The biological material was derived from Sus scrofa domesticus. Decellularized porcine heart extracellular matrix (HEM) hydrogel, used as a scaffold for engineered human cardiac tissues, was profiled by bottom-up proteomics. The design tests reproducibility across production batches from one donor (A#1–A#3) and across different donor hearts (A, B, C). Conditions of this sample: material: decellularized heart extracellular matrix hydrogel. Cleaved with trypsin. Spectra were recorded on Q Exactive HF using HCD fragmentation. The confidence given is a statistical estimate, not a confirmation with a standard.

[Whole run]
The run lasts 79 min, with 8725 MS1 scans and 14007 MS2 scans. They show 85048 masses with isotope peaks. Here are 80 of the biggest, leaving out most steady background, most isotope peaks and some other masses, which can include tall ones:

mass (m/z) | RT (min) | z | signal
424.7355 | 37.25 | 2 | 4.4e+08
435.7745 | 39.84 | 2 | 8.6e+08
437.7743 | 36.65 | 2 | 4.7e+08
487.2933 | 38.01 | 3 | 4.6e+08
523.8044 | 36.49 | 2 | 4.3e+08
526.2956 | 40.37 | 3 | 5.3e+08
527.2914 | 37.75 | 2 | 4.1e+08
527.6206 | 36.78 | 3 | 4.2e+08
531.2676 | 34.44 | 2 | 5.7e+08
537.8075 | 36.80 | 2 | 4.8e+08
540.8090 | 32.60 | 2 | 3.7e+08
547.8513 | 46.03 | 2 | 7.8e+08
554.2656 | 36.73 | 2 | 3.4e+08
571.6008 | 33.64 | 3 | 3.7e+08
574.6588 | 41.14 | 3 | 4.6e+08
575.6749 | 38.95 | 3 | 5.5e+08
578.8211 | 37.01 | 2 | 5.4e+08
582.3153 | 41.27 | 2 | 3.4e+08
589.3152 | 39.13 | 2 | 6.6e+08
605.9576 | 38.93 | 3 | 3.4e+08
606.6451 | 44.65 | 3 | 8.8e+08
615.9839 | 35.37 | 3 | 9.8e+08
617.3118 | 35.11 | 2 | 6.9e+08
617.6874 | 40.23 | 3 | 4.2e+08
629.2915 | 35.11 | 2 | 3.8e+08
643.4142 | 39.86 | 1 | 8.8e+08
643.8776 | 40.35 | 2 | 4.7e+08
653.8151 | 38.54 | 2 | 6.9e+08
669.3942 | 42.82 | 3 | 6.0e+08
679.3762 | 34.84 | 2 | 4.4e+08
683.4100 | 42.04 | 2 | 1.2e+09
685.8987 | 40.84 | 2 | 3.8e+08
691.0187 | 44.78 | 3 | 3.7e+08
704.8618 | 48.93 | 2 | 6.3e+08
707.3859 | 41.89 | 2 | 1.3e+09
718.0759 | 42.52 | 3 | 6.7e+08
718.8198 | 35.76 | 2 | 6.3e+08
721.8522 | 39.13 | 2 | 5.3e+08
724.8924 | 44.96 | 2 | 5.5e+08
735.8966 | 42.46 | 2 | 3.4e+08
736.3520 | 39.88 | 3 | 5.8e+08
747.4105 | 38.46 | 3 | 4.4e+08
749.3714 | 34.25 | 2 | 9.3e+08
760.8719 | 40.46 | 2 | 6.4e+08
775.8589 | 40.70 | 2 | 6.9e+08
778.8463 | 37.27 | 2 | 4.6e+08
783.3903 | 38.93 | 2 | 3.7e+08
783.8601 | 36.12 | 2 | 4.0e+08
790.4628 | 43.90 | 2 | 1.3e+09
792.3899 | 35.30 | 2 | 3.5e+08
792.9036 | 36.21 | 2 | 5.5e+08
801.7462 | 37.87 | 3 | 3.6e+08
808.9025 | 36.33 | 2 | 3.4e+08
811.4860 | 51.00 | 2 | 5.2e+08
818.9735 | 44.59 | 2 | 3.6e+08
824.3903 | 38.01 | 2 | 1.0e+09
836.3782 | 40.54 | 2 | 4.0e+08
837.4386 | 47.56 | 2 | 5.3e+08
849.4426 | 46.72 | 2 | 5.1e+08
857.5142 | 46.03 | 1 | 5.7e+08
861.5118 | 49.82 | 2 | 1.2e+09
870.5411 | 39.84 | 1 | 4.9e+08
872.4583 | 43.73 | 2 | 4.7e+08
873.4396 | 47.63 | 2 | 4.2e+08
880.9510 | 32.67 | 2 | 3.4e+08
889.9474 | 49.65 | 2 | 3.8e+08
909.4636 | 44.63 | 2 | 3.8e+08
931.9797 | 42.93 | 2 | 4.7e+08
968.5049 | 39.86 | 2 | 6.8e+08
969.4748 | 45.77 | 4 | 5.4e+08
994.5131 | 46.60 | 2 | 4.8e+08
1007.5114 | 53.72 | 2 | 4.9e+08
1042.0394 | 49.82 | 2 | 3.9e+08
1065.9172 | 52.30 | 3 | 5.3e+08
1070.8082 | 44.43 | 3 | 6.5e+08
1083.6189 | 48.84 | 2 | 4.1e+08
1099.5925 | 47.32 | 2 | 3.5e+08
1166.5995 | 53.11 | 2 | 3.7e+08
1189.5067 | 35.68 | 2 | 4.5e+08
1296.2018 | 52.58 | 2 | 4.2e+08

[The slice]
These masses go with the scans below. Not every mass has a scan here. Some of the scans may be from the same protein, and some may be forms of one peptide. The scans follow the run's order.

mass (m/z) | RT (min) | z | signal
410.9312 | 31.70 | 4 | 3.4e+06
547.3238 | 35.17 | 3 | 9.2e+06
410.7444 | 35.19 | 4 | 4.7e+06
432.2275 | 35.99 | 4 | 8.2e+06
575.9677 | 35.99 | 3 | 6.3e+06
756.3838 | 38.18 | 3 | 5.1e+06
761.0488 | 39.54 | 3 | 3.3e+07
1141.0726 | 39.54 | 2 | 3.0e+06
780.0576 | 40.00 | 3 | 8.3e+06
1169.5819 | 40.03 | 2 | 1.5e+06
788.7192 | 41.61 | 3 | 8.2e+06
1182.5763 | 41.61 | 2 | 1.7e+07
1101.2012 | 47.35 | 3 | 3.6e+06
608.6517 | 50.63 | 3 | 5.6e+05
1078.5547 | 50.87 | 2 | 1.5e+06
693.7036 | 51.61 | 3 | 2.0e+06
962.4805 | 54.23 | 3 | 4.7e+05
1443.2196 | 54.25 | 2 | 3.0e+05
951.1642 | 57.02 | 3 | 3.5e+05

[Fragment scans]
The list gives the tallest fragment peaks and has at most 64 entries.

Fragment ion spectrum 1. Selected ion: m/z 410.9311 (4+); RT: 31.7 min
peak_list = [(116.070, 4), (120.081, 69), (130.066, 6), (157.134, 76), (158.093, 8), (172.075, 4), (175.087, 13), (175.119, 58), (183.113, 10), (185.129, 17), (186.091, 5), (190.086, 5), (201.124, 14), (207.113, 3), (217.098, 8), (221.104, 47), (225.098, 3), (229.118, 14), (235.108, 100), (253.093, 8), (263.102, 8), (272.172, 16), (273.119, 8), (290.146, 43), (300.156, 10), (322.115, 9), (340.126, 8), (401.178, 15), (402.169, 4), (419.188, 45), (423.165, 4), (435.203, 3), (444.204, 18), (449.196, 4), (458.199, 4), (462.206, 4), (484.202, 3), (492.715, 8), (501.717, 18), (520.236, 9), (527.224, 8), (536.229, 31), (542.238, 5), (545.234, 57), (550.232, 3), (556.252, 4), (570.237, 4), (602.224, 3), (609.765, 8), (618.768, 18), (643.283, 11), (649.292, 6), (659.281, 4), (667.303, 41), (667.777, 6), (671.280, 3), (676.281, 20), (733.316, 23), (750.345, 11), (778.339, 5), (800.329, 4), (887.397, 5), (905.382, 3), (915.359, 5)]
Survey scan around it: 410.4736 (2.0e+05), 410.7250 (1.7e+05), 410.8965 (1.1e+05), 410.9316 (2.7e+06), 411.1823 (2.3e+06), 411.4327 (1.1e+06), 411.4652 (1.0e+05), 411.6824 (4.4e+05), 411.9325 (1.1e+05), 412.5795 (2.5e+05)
Ranked matches: {"ALDFSDH[Carbamidomethyl]MFTEDR": "45%", "ALDFSDHM[Carbamidomethyl]FTEDR": "15%", "ALDFSD[Carbamidomethyl]HMFTEDR": "10%"}
The site of the modification is ambiguous.
Protein: Collagen type VI alpha 6 chain (COL6A6, A0A8D1BDC1), if the peptide is right
Labelled peaks, assuming the first: 120.081 is Imm-F, 157.134 is a2+, 158.093 is y1-NH3+, 175.119 is y1+, 185.129 is b2+, 201.124 is internal LD-CO, 207.113 is internal FS-CO, 217.098 is internal FS-H2O, 229.118 is internal LD, 235.108 is internal FS, 263.102 is internal DF, 273.119 is y2-NH3+, 290.146 is y2+, 300.156 is b3+, 401.178 is y3-H2O+, 419.188 is y3+, 520.236 is y4+, 667.303 is y5+, 671.280 is y10++, 676.281 is b11++

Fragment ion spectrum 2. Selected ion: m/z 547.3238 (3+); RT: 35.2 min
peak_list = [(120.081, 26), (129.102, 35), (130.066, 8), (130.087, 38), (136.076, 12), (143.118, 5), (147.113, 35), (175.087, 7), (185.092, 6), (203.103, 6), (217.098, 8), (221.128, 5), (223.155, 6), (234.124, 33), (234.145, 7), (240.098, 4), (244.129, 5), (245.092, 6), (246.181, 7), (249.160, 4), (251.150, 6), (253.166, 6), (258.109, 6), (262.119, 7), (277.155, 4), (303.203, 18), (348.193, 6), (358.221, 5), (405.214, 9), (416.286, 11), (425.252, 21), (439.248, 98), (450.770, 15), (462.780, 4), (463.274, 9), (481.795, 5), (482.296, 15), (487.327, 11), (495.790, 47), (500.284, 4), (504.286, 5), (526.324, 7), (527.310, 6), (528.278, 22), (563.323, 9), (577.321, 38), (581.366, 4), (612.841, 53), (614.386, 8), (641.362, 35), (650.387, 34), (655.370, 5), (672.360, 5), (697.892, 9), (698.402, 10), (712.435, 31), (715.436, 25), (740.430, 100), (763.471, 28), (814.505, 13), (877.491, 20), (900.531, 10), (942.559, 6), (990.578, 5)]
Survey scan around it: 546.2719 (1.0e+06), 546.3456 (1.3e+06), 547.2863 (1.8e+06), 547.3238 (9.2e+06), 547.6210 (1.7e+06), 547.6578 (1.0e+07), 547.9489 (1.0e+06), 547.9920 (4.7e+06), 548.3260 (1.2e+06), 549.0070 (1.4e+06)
Ranked matches: {"LREELVHIYAIGVK": "99%"}
Protein: Collagen type VI alpha 6 chain (COL6A6, A0A8D1BDC1)
Labelled peaks: 129.102 is y1-H2O+, 130.087 is y1-NH3+, 136.076 is Imm-Y, 147.113 is y1+, 223.155 is internal HI-CO, 246.181 is y2+, 249.160 is internal IY-CO, 251.150 is internal HI, 253.166 is b2-NH3+, 277.155 is internal IY, 303.203 is y3+, 348.193 is internal IYA, 405.214 is internal YAIG, 416.286 is y4+, 439.248 is b7++, 450.770 is y8++, 487.327 is y5+, 495.790 is b8++, 500.284 is a4+, 528.278 is b4+, 577.321 is b9++, 612.841 is b10++, 641.362 is b5+, 650.387 is y6+, 697.892 is b12++, 712.435 is a6+, 740.430 is b6+, 763.471 is y7+, 877.491 is b7+, 900.531 is y8+, 990.578 is b8+

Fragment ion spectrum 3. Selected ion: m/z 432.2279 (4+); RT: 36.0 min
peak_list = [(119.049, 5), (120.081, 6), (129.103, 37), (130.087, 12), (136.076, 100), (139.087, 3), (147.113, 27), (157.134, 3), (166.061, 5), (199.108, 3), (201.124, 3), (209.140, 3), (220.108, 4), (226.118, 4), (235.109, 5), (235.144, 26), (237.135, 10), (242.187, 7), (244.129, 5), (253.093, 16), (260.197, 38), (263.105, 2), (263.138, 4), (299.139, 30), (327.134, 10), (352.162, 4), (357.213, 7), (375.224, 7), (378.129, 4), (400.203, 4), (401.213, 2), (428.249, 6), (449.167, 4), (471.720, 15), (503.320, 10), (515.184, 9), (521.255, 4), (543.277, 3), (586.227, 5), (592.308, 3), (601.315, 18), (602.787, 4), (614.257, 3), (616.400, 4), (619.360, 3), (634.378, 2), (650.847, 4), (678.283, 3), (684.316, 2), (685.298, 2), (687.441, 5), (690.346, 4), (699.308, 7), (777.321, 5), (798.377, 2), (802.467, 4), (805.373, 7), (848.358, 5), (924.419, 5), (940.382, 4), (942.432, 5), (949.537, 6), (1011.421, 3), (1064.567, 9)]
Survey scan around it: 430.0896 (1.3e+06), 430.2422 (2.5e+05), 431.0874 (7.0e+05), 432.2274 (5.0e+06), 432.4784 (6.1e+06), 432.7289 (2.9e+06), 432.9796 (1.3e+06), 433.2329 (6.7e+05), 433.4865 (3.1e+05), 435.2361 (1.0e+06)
Ranked matches: {"VYYVHDFDALKDIK": "99%"}
Protein: Collagen type VI alpha 6 chain (COL6A6, A0A8D1BDC1)
Labelled peaks: 120.081 is Imm-F, 129.103 is y1-H2O+, 130.087 is y1-NH3+, 136.076 is Imm-Y, 147.113 is y1+, 209.140 is internal VH-CO, 235.109 is internal DF-CO, 235.144 is a2+, 237.135 is internal VH, 242.187 is y2-H2O+, 244.129 is internal KD, 253.093 is internal HD, 260.197 is y2+, 263.105 is internal DF, 263.138 is b2+, 299.139 is internal YY-CO, 327.134 is internal YY, 352.162 is internal VHD, 357.213 is y3-H2O+, 375.224 is y3+, 378.129 is internal DFD, 401.213 is y10+++, 428.249 is internal DALK, 449.167 is internal DFDA, 503.320 is y4+, 592.308 is y10-H2O++, 601.315 is y10++, 616.400 is y5+, 650.847 is y11++, 687.441 is y6+, 802.467 is y7+, 924.419 is b7+, 949.537 is y8+, 1064.567 is y9+

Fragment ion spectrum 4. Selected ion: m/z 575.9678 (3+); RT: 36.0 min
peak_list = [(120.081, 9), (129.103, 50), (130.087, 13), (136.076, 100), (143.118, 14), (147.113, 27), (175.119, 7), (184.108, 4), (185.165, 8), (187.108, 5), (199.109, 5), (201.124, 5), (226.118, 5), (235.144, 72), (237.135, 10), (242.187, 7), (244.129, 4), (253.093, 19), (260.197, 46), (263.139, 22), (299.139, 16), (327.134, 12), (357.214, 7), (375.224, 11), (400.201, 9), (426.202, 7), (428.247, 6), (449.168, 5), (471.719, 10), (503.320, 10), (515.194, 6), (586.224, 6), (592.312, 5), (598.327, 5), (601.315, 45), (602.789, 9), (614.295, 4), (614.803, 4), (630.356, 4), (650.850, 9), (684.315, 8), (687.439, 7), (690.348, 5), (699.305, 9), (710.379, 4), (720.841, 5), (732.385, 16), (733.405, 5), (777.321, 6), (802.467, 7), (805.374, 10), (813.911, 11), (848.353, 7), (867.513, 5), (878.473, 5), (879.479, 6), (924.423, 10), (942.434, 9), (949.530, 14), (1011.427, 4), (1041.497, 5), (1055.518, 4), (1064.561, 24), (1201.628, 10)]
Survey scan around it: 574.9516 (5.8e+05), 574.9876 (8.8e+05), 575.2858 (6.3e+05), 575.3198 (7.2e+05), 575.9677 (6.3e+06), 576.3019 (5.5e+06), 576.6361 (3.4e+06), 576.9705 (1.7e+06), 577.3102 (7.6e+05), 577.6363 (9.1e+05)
The same neutral mass as scan 3, in a different charge state and at about the same time. The peaks in common include scan 3's y3+, y4+, y6+, y7+, y8+, y9+, y10++ and y11++.
Ranked matches: {"VYYVHDFDALKDIK": "99%"}
Protein: Collagen type VI alpha 6 chain (COL6A6, A0A8D1BDC1)
Labelled peaks: 120.081 is Imm-F, 129.103 is y1-H2O+, 130.087 is y1-NH3+, 136.076 is Imm-Y, 147.113 is y1+, 235.144 is a2+, 237.135 is internal VH, 242.187 is y2-H2O+, 244.129 is internal KD, 253.093 is internal HD, 260.197 is y2+, 263.139 is b2+, 299.139 is internal YY-CO, 327.134 is internal YY, 357.214 is y3-H2O+, 375.224 is y3+, 400.201 is internal YVH, 426.202 is b3+, 449.168 is internal DFDA, 503.320 is y4+, 592.312 is y10-H2O++, 601.315 is y10++, 650.850 is y11++, 687.439 is y6+, 732.385 is y12++, 802.467 is y7+, 813.911 is y13++, 924.423 is b7+, 949.530 is y8+, 1064.561 is y9+, 1201.628 is y10+

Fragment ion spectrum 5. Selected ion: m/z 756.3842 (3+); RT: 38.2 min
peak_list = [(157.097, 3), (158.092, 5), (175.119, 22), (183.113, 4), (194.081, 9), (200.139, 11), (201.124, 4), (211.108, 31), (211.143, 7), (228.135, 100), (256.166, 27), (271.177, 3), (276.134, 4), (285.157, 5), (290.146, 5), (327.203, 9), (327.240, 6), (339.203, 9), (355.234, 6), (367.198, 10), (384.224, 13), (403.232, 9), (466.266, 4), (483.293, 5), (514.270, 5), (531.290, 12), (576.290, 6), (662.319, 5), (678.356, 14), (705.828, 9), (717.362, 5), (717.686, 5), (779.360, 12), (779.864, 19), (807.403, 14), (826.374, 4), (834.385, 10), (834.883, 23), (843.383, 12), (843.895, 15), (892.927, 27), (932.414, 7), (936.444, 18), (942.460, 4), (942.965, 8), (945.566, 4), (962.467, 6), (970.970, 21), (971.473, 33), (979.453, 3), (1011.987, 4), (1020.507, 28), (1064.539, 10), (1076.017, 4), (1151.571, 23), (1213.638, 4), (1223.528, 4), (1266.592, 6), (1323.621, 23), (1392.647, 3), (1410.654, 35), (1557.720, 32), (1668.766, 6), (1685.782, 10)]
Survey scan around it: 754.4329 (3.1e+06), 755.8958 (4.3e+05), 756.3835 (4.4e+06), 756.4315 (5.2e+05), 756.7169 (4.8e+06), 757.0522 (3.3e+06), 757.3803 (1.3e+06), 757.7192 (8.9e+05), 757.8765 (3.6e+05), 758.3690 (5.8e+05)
Ranked matches: {"VQVGVVQFSGDSKEEFQLDR": "99%"}
Protein: Collagen type VI alpha 6 chain (COL6A6, A0A8D1BDC1)
Labelled peaks: 157.097 is internal VG, 158.092 is y1-NH3+, 175.119 is y1+, 200.139 is a2+, 211.108 is b2-NH3+, 228.135 is b2+, 256.166 is internal VGV, 276.134 is internal QF, 285.157 is internal QVG, 290.146 is y2+, 327.203 is b3+, 355.234 is internal VGVV, 367.198 is b4-NH3+, 384.224 is b4+, 403.232 is y3+, 466.266 is b5-NH3+, 483.293 is b5+, 531.290 is y4+, 576.290 is y9++, 662.319 is y11++, 678.356 is y5+, 705.828 is y12++, 779.360 is y13++, 779.864 is y13++ isotope, 807.403 is y6+, 834.385 is y14-H2O++, 834.883 is y14-NH3++, 892.927 is y15++, 936.444 is y7+, 942.460 is y16++, 962.467 is y17-NH3++, 970.970 is y17++, 971.473 is y17++ isotope, 1011.987 is y18-NH3++, 1020.507 is y18++, 1064.539 is y8+, 1076.017 is y19-NH3++, 1151.571 is y9+, 1266.592 is y10+, 1323.621 is y11+, 1392.647 is y12-H2O+, 1410.654 is y12+, 1557.720 is y13+, 1668.766 is y14-NH3+, 1685.782 is y14+

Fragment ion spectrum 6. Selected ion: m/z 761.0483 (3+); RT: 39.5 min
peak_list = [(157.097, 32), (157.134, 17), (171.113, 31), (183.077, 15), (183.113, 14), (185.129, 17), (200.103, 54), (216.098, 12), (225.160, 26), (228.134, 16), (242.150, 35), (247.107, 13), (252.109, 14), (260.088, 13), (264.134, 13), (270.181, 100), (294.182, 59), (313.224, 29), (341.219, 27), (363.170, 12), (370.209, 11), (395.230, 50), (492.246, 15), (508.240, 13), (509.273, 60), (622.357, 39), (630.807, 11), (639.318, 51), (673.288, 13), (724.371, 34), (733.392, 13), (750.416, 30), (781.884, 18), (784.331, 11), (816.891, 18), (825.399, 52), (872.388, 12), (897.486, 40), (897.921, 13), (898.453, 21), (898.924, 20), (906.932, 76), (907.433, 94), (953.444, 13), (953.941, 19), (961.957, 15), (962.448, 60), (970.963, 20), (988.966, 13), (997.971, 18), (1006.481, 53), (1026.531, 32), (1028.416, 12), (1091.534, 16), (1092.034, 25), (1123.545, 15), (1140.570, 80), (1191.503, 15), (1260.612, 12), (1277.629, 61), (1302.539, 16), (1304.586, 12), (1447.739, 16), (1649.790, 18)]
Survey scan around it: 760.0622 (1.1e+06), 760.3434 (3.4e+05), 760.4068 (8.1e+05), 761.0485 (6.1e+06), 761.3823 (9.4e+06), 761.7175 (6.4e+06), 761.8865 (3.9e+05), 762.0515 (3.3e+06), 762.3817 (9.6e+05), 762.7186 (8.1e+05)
Ranked matches: {"VGLAQYSDGLHNEFQLNTFK": "99%"}
Protein: Collagen type VI alpha 6 chain (COL6A6, A0A8D1BDC1)
Labelled peaks: 157.097 is b2+, 157.134 is internal LA-CO, 171.113 is internal GL, 185.129 is internal LA, 200.103 is internal AQ, 216.098 is internal NT, 228.134 is internal LN, 242.150 is internal QL, 252.109 is internal HN, 260.088 is internal SDG, 270.181 is b3+, 294.182 is y2+, 313.224 is a4+, 341.219 is b4+, 370.209 is internal GLAQ, 395.230 is y3+, 492.246 is y4-NH3+, 509.273 is y4+, 622.357 is y5+, 630.807 is y10-NH3++, 639.318 is y10++, 724.371 is y12++, 733.392 is y6-NH3+, 750.416 is y6+, 781.884 is y13++, 816.891 is y14-NH3++, 825.399 is y14++, 897.486 is y7+, 897.921 is y15-H2O++, 906.932 is y15++, 907.433 is y15++ isotope, 961.957 is y16-H2O++, 962.448 is y16-NH3++, 970.963 is y16++, 997.971 is y17-NH3++, 1006.481 is y17++, 1026.531 is y8+, 1091.534 is y19++, 1092.034 is y19++ isotope, 1123.545 is b11-H2O+, 1140.570 is y9+, 1260.612 is y10-NH3+, 1277.629 is y10+, 1447.739 is y12+, 1649.790 is y14+

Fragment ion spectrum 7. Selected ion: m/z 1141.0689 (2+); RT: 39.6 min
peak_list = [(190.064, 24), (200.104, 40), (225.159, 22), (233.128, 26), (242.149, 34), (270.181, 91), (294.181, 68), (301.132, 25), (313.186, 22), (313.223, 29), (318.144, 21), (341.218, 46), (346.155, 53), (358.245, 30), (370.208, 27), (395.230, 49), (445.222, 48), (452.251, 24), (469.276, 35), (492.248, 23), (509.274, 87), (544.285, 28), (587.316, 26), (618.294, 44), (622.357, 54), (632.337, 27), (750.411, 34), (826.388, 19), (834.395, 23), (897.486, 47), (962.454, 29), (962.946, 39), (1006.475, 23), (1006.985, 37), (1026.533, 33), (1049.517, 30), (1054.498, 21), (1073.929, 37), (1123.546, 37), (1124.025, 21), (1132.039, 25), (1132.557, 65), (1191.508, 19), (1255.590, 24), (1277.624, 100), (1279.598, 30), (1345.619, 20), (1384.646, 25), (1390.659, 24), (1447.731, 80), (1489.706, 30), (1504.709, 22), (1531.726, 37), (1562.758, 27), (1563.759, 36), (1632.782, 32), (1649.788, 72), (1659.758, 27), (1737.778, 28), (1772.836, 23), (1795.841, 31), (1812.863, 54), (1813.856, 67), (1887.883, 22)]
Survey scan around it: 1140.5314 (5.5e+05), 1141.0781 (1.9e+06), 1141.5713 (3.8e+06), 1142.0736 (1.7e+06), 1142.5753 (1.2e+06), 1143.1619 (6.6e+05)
The same neutral mass as scan 6, at another charge and at about the same time. Recurring here: scan 6's y5+, y6+, y7+, y8+, y10+, y12+, y14+ and y17++.
Ranked matches: {"VGLAQYSDGLHNEFQLNTFK": "99%"}
Protein: Collagen type VI alpha 6 chain (COL6A6, A0A8D1BDC1)
Labelled peaks: 200.104 is internal AQ, 242.149 is internal QL, 270.181 is b3+, 294.181 is y2+, 313.186 is internal LAQ, 313.223 is a4+, 341.218 is b4+, 370.208 is internal GLAQ, 395.230 is y3+, 452.251 is b5-NH3+, 469.276 is b5+, 492.248 is y4-NH3+, 509.274 is y4+, 622.357 is y5+, 632.337 is b6+, 750.411 is y6+, 834.395 is b8+, 897.486 is y7+, 962.454 is y16-NH3++, 1006.475 is y17++, 1006.985 is y17++ isotope, 1026.533 is y8+, 1054.498 is y18-NH3++, 1123.546 is b11-H2O+, 1132.039 is parent-H2O++, 1132.557 is parent-NH3++, 1255.590 is b12+, 1277.624 is y10+, 1384.646 is b13+, 1447.731 is y12+, 1531.726 is b14+, 1562.758 is y13+, 1563.759 is y13+ isotope, 1632.782 is y14-NH3+, 1649.788 is y14+, 1659.758 is b15+, 1772.836 is b16+, 1795.841 is y15-NH3+, 1812.863 is y15+, 1813.856 is y15+ isotope

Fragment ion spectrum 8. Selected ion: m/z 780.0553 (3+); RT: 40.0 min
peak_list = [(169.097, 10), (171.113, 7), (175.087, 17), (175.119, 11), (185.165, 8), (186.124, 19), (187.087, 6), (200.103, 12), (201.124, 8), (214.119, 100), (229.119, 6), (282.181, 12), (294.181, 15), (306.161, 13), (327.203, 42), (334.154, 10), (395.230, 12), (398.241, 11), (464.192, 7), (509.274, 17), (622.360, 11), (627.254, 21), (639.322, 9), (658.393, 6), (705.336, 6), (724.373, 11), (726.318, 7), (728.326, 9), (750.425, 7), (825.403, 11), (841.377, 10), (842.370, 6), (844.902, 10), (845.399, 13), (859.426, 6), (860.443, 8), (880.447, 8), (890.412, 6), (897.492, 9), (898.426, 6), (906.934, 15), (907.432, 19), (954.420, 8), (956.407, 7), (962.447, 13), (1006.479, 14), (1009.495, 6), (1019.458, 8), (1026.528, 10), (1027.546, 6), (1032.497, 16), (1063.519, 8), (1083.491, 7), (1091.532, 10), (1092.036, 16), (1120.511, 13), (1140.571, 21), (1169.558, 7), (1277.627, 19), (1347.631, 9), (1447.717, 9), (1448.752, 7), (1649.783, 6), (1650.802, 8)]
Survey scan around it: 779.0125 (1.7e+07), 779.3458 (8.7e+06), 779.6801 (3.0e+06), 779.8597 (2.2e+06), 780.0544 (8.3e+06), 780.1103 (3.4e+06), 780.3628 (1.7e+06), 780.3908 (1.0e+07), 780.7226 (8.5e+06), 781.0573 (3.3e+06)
Relative to scan 7, the neutral mass is about 57.02 Da heavier. The peaks in common include that scan's y5+, y6+, y7+, y8+, y10+, y12+, y14+ and y17++. Moved by the same mass: that scan's b3+ to 327.203, b4+ to 398.241.
Ranked matches: {"[Carbamidomethyl]-VGLAQYSDGLHNEFQLNTFK": "90%"}
Protein: Collagen type VI alpha 6 chain (COL6A6, A0A8D1BDC1)
Labelled peaks: 171.113 is internal GL, 186.124 is a2+, 200.103 is internal AQ, 214.119 is b2+, 294.181 is y2+, 327.203 is b3+, 395.230 is y3+, 398.241 is b4+, 509.274 is y4+, 622.360 is y5+, 639.322 is y10++, 724.373 is y12++, 750.425 is y6+, 825.403 is y14++, 880.447 is y7-NH3+, 897.492 is y7+, 898.426 is y15-NH3++, 906.934 is y15++, 907.432 is y15++ isotope, 962.447 is y16-NH3++, 1006.479 is y17++, 1009.495 is y8-NH3+, 1026.528 is y8+, 1091.532 is y19++, 1092.036 is y19++ isotope, 1140.571 is y9+, 1277.627 is y10+, 1447.717 is y12+, 1649.783 is y14+

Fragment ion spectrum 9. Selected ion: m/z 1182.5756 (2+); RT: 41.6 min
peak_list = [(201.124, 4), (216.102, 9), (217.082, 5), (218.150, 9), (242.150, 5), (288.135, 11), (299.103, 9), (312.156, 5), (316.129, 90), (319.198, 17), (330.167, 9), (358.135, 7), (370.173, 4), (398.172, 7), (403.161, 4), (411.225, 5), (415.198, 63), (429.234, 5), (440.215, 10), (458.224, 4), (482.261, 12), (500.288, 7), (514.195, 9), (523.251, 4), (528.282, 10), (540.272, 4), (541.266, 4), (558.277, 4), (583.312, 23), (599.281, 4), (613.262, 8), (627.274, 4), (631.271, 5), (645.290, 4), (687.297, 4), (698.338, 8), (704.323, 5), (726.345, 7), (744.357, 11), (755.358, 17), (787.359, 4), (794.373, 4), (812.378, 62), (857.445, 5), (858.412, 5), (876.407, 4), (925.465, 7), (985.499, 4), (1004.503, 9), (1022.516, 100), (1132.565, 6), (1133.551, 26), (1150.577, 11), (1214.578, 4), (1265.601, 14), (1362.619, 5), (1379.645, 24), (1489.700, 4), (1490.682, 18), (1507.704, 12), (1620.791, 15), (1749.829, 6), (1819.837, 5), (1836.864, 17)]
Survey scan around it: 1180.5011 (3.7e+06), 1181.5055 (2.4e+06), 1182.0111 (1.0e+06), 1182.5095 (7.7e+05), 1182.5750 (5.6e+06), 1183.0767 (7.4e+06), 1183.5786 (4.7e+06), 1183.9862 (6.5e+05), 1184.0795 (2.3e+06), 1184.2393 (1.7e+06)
Ranked matches: {"WEVISELQNDQPIGGDTYTAK": "99%"}
Protein: Collagen type VI alpha 6 chain (COL6A6, A0A8D1BDC1)
Labelled peaks: 201.124 is y2-NH3+, 217.082 is internal SE, 218.150 is y2+, 242.150 is internal LQ, 288.135 is a2+, 312.156 is internal ISE-H2O, 316.129 is b2+, 319.198 is y3+, 330.167 is internal ISE, 358.135 is internal QND, 415.198 is b3+, 429.234 is internal EVIS, 440.215 is internal PIGGD, 458.224 is internal SELQ, 482.261 is y4+, 500.288 is a4+, 528.282 is b4+, 541.266 is internal PIGGDT, 583.312 is y5+, 698.338 is y6+, 726.345 is b6-H2O+, 744.357 is b6+, 755.358 is y7+, 794.373 is y8-H2O+, 812.378 is y8+, 857.445 is b7+, 925.465 is y9+, 985.499 is b8+, 1004.503 is y10-H2O+, 1022.516 is y10+, 1132.565 is y11-H2O+, 1133.551 is y11-NH3+, 1150.577 is y11+, 1214.578 is b10+, 1265.601 is y12+, 1362.619 is y13-NH3+, 1379.645 is y13+, 1489.700 is y14-H2O+, 1490.682 is y14-NH3+, 1507.704 is y14+, 1620.791 is y15+, 1749.829 is y16+, 1819.837 is y17-NH3+, 1836.864 is y17+

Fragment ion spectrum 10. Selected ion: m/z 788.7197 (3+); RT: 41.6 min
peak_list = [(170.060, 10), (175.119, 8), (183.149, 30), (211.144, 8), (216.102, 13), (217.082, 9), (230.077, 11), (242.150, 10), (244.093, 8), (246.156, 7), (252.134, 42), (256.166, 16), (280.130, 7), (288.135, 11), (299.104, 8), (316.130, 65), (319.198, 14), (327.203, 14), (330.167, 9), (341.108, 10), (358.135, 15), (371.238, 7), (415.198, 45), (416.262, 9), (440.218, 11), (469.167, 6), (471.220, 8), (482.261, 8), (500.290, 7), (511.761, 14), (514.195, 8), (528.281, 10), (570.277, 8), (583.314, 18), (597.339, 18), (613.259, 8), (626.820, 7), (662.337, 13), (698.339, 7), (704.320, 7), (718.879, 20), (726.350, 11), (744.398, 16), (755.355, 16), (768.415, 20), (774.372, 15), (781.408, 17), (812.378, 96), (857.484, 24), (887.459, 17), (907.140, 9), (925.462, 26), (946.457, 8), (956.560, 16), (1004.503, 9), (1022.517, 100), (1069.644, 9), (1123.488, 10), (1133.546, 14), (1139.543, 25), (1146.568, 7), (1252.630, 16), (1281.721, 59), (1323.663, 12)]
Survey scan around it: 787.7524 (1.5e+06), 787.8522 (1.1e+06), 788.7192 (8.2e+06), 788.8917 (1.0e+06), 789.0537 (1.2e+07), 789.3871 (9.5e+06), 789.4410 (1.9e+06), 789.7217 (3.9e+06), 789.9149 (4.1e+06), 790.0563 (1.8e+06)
The same neutral mass as scan 9, in a different charge state and at about the same time. The peaks in common include scan 9's y3+, y4+, y5+, y6+, y7+, y8+, y9+ and y10+.
Ranked matches: {"WEVISELQNDQPIGGDTYTAK": "99%"}
Protein: Collagen type VI alpha 6 chain (COL6A6, A0A8D1BDC1)
Labelled peaks: 183.149 is internal PI-CO, 211.144 is internal PI, 217.082 is internal SE, 230.077 is internal ND, 242.150 is internal LQ, 244.093 is internal DQ, 288.135 is a2+, 316.130 is b2+, 319.198 is y3+, 330.167 is internal ISE, 358.135 is internal QND, 415.198 is b3+, 440.218 is internal PIGGD, 471.220 is internal LQND, 482.261 is y4+, 500.290 is a4+, 511.761 is y10++, 528.281 is b4+, 583.314 is y5+, 698.339 is y6+, 726.350 is b6-H2O+, 755.355 is y7+, 812.378 is y8+, 925.462 is y9+, 1004.503 is y10-H2O+, 1022.517 is y10+, 1133.546 is y11-NH3+

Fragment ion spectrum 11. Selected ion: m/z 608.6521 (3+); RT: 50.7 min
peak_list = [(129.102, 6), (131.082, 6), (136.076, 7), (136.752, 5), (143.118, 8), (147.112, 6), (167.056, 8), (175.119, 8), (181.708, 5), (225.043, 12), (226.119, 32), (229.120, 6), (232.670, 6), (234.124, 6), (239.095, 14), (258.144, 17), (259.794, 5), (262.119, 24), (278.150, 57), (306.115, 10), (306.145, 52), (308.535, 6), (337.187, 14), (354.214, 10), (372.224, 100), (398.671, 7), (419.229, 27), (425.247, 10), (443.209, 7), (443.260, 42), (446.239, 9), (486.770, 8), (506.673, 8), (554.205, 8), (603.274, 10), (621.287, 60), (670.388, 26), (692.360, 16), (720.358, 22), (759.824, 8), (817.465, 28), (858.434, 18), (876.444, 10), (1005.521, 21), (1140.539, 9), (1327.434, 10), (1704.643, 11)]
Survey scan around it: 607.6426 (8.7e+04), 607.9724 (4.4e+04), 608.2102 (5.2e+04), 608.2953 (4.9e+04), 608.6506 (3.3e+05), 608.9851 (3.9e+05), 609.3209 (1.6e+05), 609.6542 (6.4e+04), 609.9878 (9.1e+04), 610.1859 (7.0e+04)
Ranked matches: {"[Carbamidomethyl]-TFLSDVVGMFNIAPQK": "75%"}
Protein: Collagen type VI alpha 6 chain (COL6A6, A0A8D1BDC1), if the peptide is right
Labelled peaks: 129.102 is y1-H2O+, 131.082 is a1+, 147.112 is y1+, 226.119 is internal PQ, 234.124 is internal FN-CO, 258.144 is y2-NH3+, 262.119 is internal FN, 278.150 is a2+, 306.145 is b2+, 354.214 is y3-H2O+, 372.224 is y3+, 419.229 is b3+, 425.247 is y4-H2O+, 443.260 is y4+, 446.239 is internal FNIA, 603.274 is b5-H2O+, 621.287 is b5+, 670.388 is y6+, 692.360 is a6+, 720.358 is b6+, 817.465 is y7+, 858.434 is b8-H2O+, 876.444 is b8+, 1005.521 is y9+

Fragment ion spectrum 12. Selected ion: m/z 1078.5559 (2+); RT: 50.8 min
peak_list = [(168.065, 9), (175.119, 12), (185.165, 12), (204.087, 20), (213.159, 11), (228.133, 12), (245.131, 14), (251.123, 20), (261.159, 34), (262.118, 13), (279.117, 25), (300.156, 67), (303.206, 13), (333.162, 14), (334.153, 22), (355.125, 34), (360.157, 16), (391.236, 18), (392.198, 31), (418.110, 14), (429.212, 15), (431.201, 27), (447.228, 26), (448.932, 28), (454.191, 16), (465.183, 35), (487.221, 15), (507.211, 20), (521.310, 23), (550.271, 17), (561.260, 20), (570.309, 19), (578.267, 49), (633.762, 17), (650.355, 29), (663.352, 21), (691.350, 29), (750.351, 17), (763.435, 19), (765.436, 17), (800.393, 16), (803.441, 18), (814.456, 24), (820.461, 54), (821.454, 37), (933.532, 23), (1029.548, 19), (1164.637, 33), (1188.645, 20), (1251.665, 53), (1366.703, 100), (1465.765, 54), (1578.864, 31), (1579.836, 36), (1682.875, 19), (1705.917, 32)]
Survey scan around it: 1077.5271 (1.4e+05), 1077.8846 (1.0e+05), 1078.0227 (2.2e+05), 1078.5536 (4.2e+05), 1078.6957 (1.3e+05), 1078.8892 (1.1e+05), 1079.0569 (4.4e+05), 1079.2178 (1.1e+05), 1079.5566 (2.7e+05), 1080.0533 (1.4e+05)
Ranked matches: {"ADIMFLVDSSGSIGLENFIK": "99%"}
Protein: Collagen type VI alpha 6 chain (COL6A6, A0A8D1BDC1)
Labelled peaks: 185.165 is internal LV-CO, 213.159 is internal LV, 245.131 is internal IM, 251.123 is internal MF-CO, 261.159 is internal FL, 262.118 is internal NF, 279.117 is internal MF, 300.156 is b3+, 431.201 is b4+, 521.310 is y4+, 550.271 is a5+, 578.267 is b5+, 650.355 is y5+, 691.350 is b6+, 763.435 is y6+, 803.441 is y7-NH3+, 820.461 is y7+, 933.532 is y8+, 1164.637 is y11+, 1251.665 is y12+, 1366.703 is y13+, 1465.765 is y14+, 1578.864 is y15+

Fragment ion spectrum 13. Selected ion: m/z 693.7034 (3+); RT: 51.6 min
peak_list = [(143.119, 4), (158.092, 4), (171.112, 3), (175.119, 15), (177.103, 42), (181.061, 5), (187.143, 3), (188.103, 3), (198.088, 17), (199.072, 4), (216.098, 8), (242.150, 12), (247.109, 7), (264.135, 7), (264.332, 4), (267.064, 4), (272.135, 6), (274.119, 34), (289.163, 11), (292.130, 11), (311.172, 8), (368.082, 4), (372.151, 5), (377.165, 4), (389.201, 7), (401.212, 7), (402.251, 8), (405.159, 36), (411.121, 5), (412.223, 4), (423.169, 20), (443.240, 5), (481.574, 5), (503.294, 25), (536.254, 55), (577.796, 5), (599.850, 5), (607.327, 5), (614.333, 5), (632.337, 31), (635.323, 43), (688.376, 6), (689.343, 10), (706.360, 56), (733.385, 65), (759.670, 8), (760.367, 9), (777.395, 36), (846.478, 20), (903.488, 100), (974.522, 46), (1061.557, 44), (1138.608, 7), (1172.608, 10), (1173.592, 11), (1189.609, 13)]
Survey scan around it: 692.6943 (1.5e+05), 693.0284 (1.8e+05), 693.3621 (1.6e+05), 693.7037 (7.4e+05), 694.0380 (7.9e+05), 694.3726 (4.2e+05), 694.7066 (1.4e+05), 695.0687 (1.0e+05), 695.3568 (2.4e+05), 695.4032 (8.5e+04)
Ranked matches: none found

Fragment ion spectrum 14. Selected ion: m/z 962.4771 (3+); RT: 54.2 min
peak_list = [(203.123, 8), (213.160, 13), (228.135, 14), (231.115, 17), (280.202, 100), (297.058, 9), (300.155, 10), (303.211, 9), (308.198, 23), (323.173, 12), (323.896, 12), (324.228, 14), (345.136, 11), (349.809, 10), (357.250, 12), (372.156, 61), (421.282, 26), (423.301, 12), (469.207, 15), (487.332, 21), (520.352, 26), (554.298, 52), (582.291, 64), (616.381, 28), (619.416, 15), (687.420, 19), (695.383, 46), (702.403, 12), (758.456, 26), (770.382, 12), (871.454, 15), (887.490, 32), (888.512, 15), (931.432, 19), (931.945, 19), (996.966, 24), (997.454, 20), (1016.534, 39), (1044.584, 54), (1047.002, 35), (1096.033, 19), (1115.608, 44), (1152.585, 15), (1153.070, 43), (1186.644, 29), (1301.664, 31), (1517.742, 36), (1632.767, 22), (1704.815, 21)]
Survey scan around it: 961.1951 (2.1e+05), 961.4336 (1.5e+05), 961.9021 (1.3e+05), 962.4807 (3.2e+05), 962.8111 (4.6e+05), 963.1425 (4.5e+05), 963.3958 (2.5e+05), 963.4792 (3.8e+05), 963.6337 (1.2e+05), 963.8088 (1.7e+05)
Ranked matches: {"[Gln->pyro-Glu]-QYPPILVVMASADSEDAVEEAAEALRK": "99%"}
Protein: a variant or close relative of Collagen type VI alpha 6 chain (COL6A6, A0A8D1BDC1)
Labelled peaks: 203.123 is internal VM-CO, 213.160 is internal LV, 231.115 is internal VM, 300.155 is internal AVE, 303.211 is y2+, 308.198 is internal PPI, 324.228 is internal PIL, 372.156 is b3+, 421.282 is internal PPIL, 469.207 is b4+, 487.332 is y4+, 520.352 is internal PPILV, 554.298 is a5+, 582.291 is b5+, 616.381 is y5+, 619.416 is internal PPILVV, 687.420 is y6+, 695.383 is b6+, 758.456 is y7+, 887.490 is y8+, 931.432 is y18++, 996.966 is y19++, 1016.534 is y9+, 1096.033 is y21++, 1115.608 is y10+, 1152.585 is y22++, 1186.644 is y11+, 1301.664 is y12+, 1517.742 is y14+, 1632.767 is y15+

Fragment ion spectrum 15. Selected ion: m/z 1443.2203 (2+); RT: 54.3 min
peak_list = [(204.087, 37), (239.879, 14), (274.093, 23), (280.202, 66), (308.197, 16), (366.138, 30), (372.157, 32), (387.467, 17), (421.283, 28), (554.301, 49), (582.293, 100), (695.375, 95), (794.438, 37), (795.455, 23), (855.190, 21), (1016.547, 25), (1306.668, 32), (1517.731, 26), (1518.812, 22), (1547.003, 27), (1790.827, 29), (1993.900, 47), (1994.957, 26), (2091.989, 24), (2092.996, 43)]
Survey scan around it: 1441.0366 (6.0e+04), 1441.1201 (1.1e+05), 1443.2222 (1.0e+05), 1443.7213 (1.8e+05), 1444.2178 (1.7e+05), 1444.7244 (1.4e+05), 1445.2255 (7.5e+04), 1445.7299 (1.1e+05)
Same neutral mass as scan 14, at another charge and at about the same time. Recurring here: that scan's b3+, b5+, b6+, y9+ and y14+.
Ranked matches: {"[Gln->pyro-Glu]-QYPPILVVMASADSEDAVEEAAEALRK": "90%"}
Protein: a variant or close relative of Collagen type VI alpha 6 chain (COL6A6, A0A8D1BDC1)
Labelled peaks: 308.197 is internal PPI, 372.157 is b3+, 421.283 is internal PPIL, 582.293 is b5+, 695.375 is b6+, 794.438 is b7+, 1016.547 is y9+, 1517.731 is y14+, 1790.827 is y17+, 2091.989 is y20+, 2092.996 is y20+ isotope

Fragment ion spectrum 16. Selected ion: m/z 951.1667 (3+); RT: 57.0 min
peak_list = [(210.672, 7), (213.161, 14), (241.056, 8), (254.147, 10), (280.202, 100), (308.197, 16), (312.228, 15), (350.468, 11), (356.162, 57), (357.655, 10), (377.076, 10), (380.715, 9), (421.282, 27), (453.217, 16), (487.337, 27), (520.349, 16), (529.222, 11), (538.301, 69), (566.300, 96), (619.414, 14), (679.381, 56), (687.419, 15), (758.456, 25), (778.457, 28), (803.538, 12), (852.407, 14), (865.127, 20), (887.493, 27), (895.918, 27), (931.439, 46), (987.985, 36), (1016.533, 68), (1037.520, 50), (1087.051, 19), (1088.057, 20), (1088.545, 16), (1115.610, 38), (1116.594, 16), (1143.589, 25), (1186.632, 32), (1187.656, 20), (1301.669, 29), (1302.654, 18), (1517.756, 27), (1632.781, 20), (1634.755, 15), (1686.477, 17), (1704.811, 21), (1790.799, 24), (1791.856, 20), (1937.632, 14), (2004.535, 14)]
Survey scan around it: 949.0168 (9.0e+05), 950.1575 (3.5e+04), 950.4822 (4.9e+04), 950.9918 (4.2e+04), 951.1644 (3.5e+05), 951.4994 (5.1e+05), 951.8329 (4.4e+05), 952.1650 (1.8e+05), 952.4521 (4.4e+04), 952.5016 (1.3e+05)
Ranked matches: {"[Gln->pyro-Glu]-QFPPILVVLASADSEDAVEEAAEALRK": "99%"}
Protein: Collagen type VI alpha 6 chain (COL6A6, A0A8D1BDC1)
Labelled peaks: 213.161 is internal LV, 308.197 is internal PPI, 312.228 is internal LVV, 356.162 is b3+, 421.282 is internal PPIL, 453.217 is b4+, 487.337 is y4+, 520.349 is internal PPILV, 538.301 is a5+, 566.300 is b5+, 619.414 is internal PPILVV, 679.381 is b6+, 687.419 is y6+, 758.456 is y7+, 778.457 is b7+, 852.407 is y16++, 865.127 is y25+++, 887.493 is y8+, 895.918 is y17++, 931.439 is y18++, 987.985 is y19++, 1016.533 is y9+, 1037.520 is y20++, 1087.051 is y21++, 1115.610 is y10+, 1143.589 is y22++, 1186.632 is y11+, 1301.669 is y12+, 1517.756 is y14+, 1632.781 is y15+

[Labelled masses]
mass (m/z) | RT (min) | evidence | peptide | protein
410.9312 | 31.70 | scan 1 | ALDFSDH[Carbamidomethyl]MFTEDR (only a guess) | COL6A6, if the peptide is right
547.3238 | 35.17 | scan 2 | LREELVHIYAIGVK | COL6A6
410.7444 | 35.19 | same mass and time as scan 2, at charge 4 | LREELVHIYAIGVK | COL6A6
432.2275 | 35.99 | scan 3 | VYYVHDFDALKDIK | COL6A6
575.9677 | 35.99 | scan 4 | VYYVHDFDALKDIK | COL6A6
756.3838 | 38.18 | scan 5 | VQVGVVQFSGDSKEEFQLDR | COL6A6
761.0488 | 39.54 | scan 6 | VGLAQYSDGLHNEFQLNTFK | COL6A6
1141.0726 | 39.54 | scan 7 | VGLAQYSDGLHNEFQLNTFK | COL6A6
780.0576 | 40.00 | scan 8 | [Carbamidomethyl]-VGLAQYSDGLHNEFQLNTFK | COL6A6
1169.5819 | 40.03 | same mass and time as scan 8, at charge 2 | [Carbamidomethyl]-VGLAQYSDGLHNEFQLNTFK | COL6A6
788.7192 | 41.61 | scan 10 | WEVISELQNDQPIGGDTYTAK | COL6A6
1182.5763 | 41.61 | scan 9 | WEVISELQNDQPIGGDTYTAK | COL6A6
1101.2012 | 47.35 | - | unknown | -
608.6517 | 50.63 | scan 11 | [Carbamidomethyl]-TFLSDVVGMFNIAPQK (uncertain) | COL6A6, if the peptide is right
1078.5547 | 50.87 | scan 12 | ADIMFLVDSSGSIGLENFIK | COL6A6
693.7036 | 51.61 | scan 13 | unknown | -
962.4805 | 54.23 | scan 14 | [Gln->pyro-Glu]-QYPPILVVMASADSEDAVEEAAEALRK | a variant or close relative of COL6A6
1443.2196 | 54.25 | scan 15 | [Gln->pyro-Glu]-QYPPILVVMASADSEDAVEEAAEALRK | a variant or close relative of COL6A6
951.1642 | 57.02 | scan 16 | [Gln->pyro-Glu]-QFPPILVVLASADSEDAVEEAAEALRK | COL6A6

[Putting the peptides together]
- Scans 2, 3, 4, 5, 6, 7, 8, 9, 10, 12, 14, 15 and 16: 8 peptides of Collagen type VI alpha 6 chain (COL6A6, A0A8D1BDC1) or of its close relatives. Scans 1 and 11 may belong here too.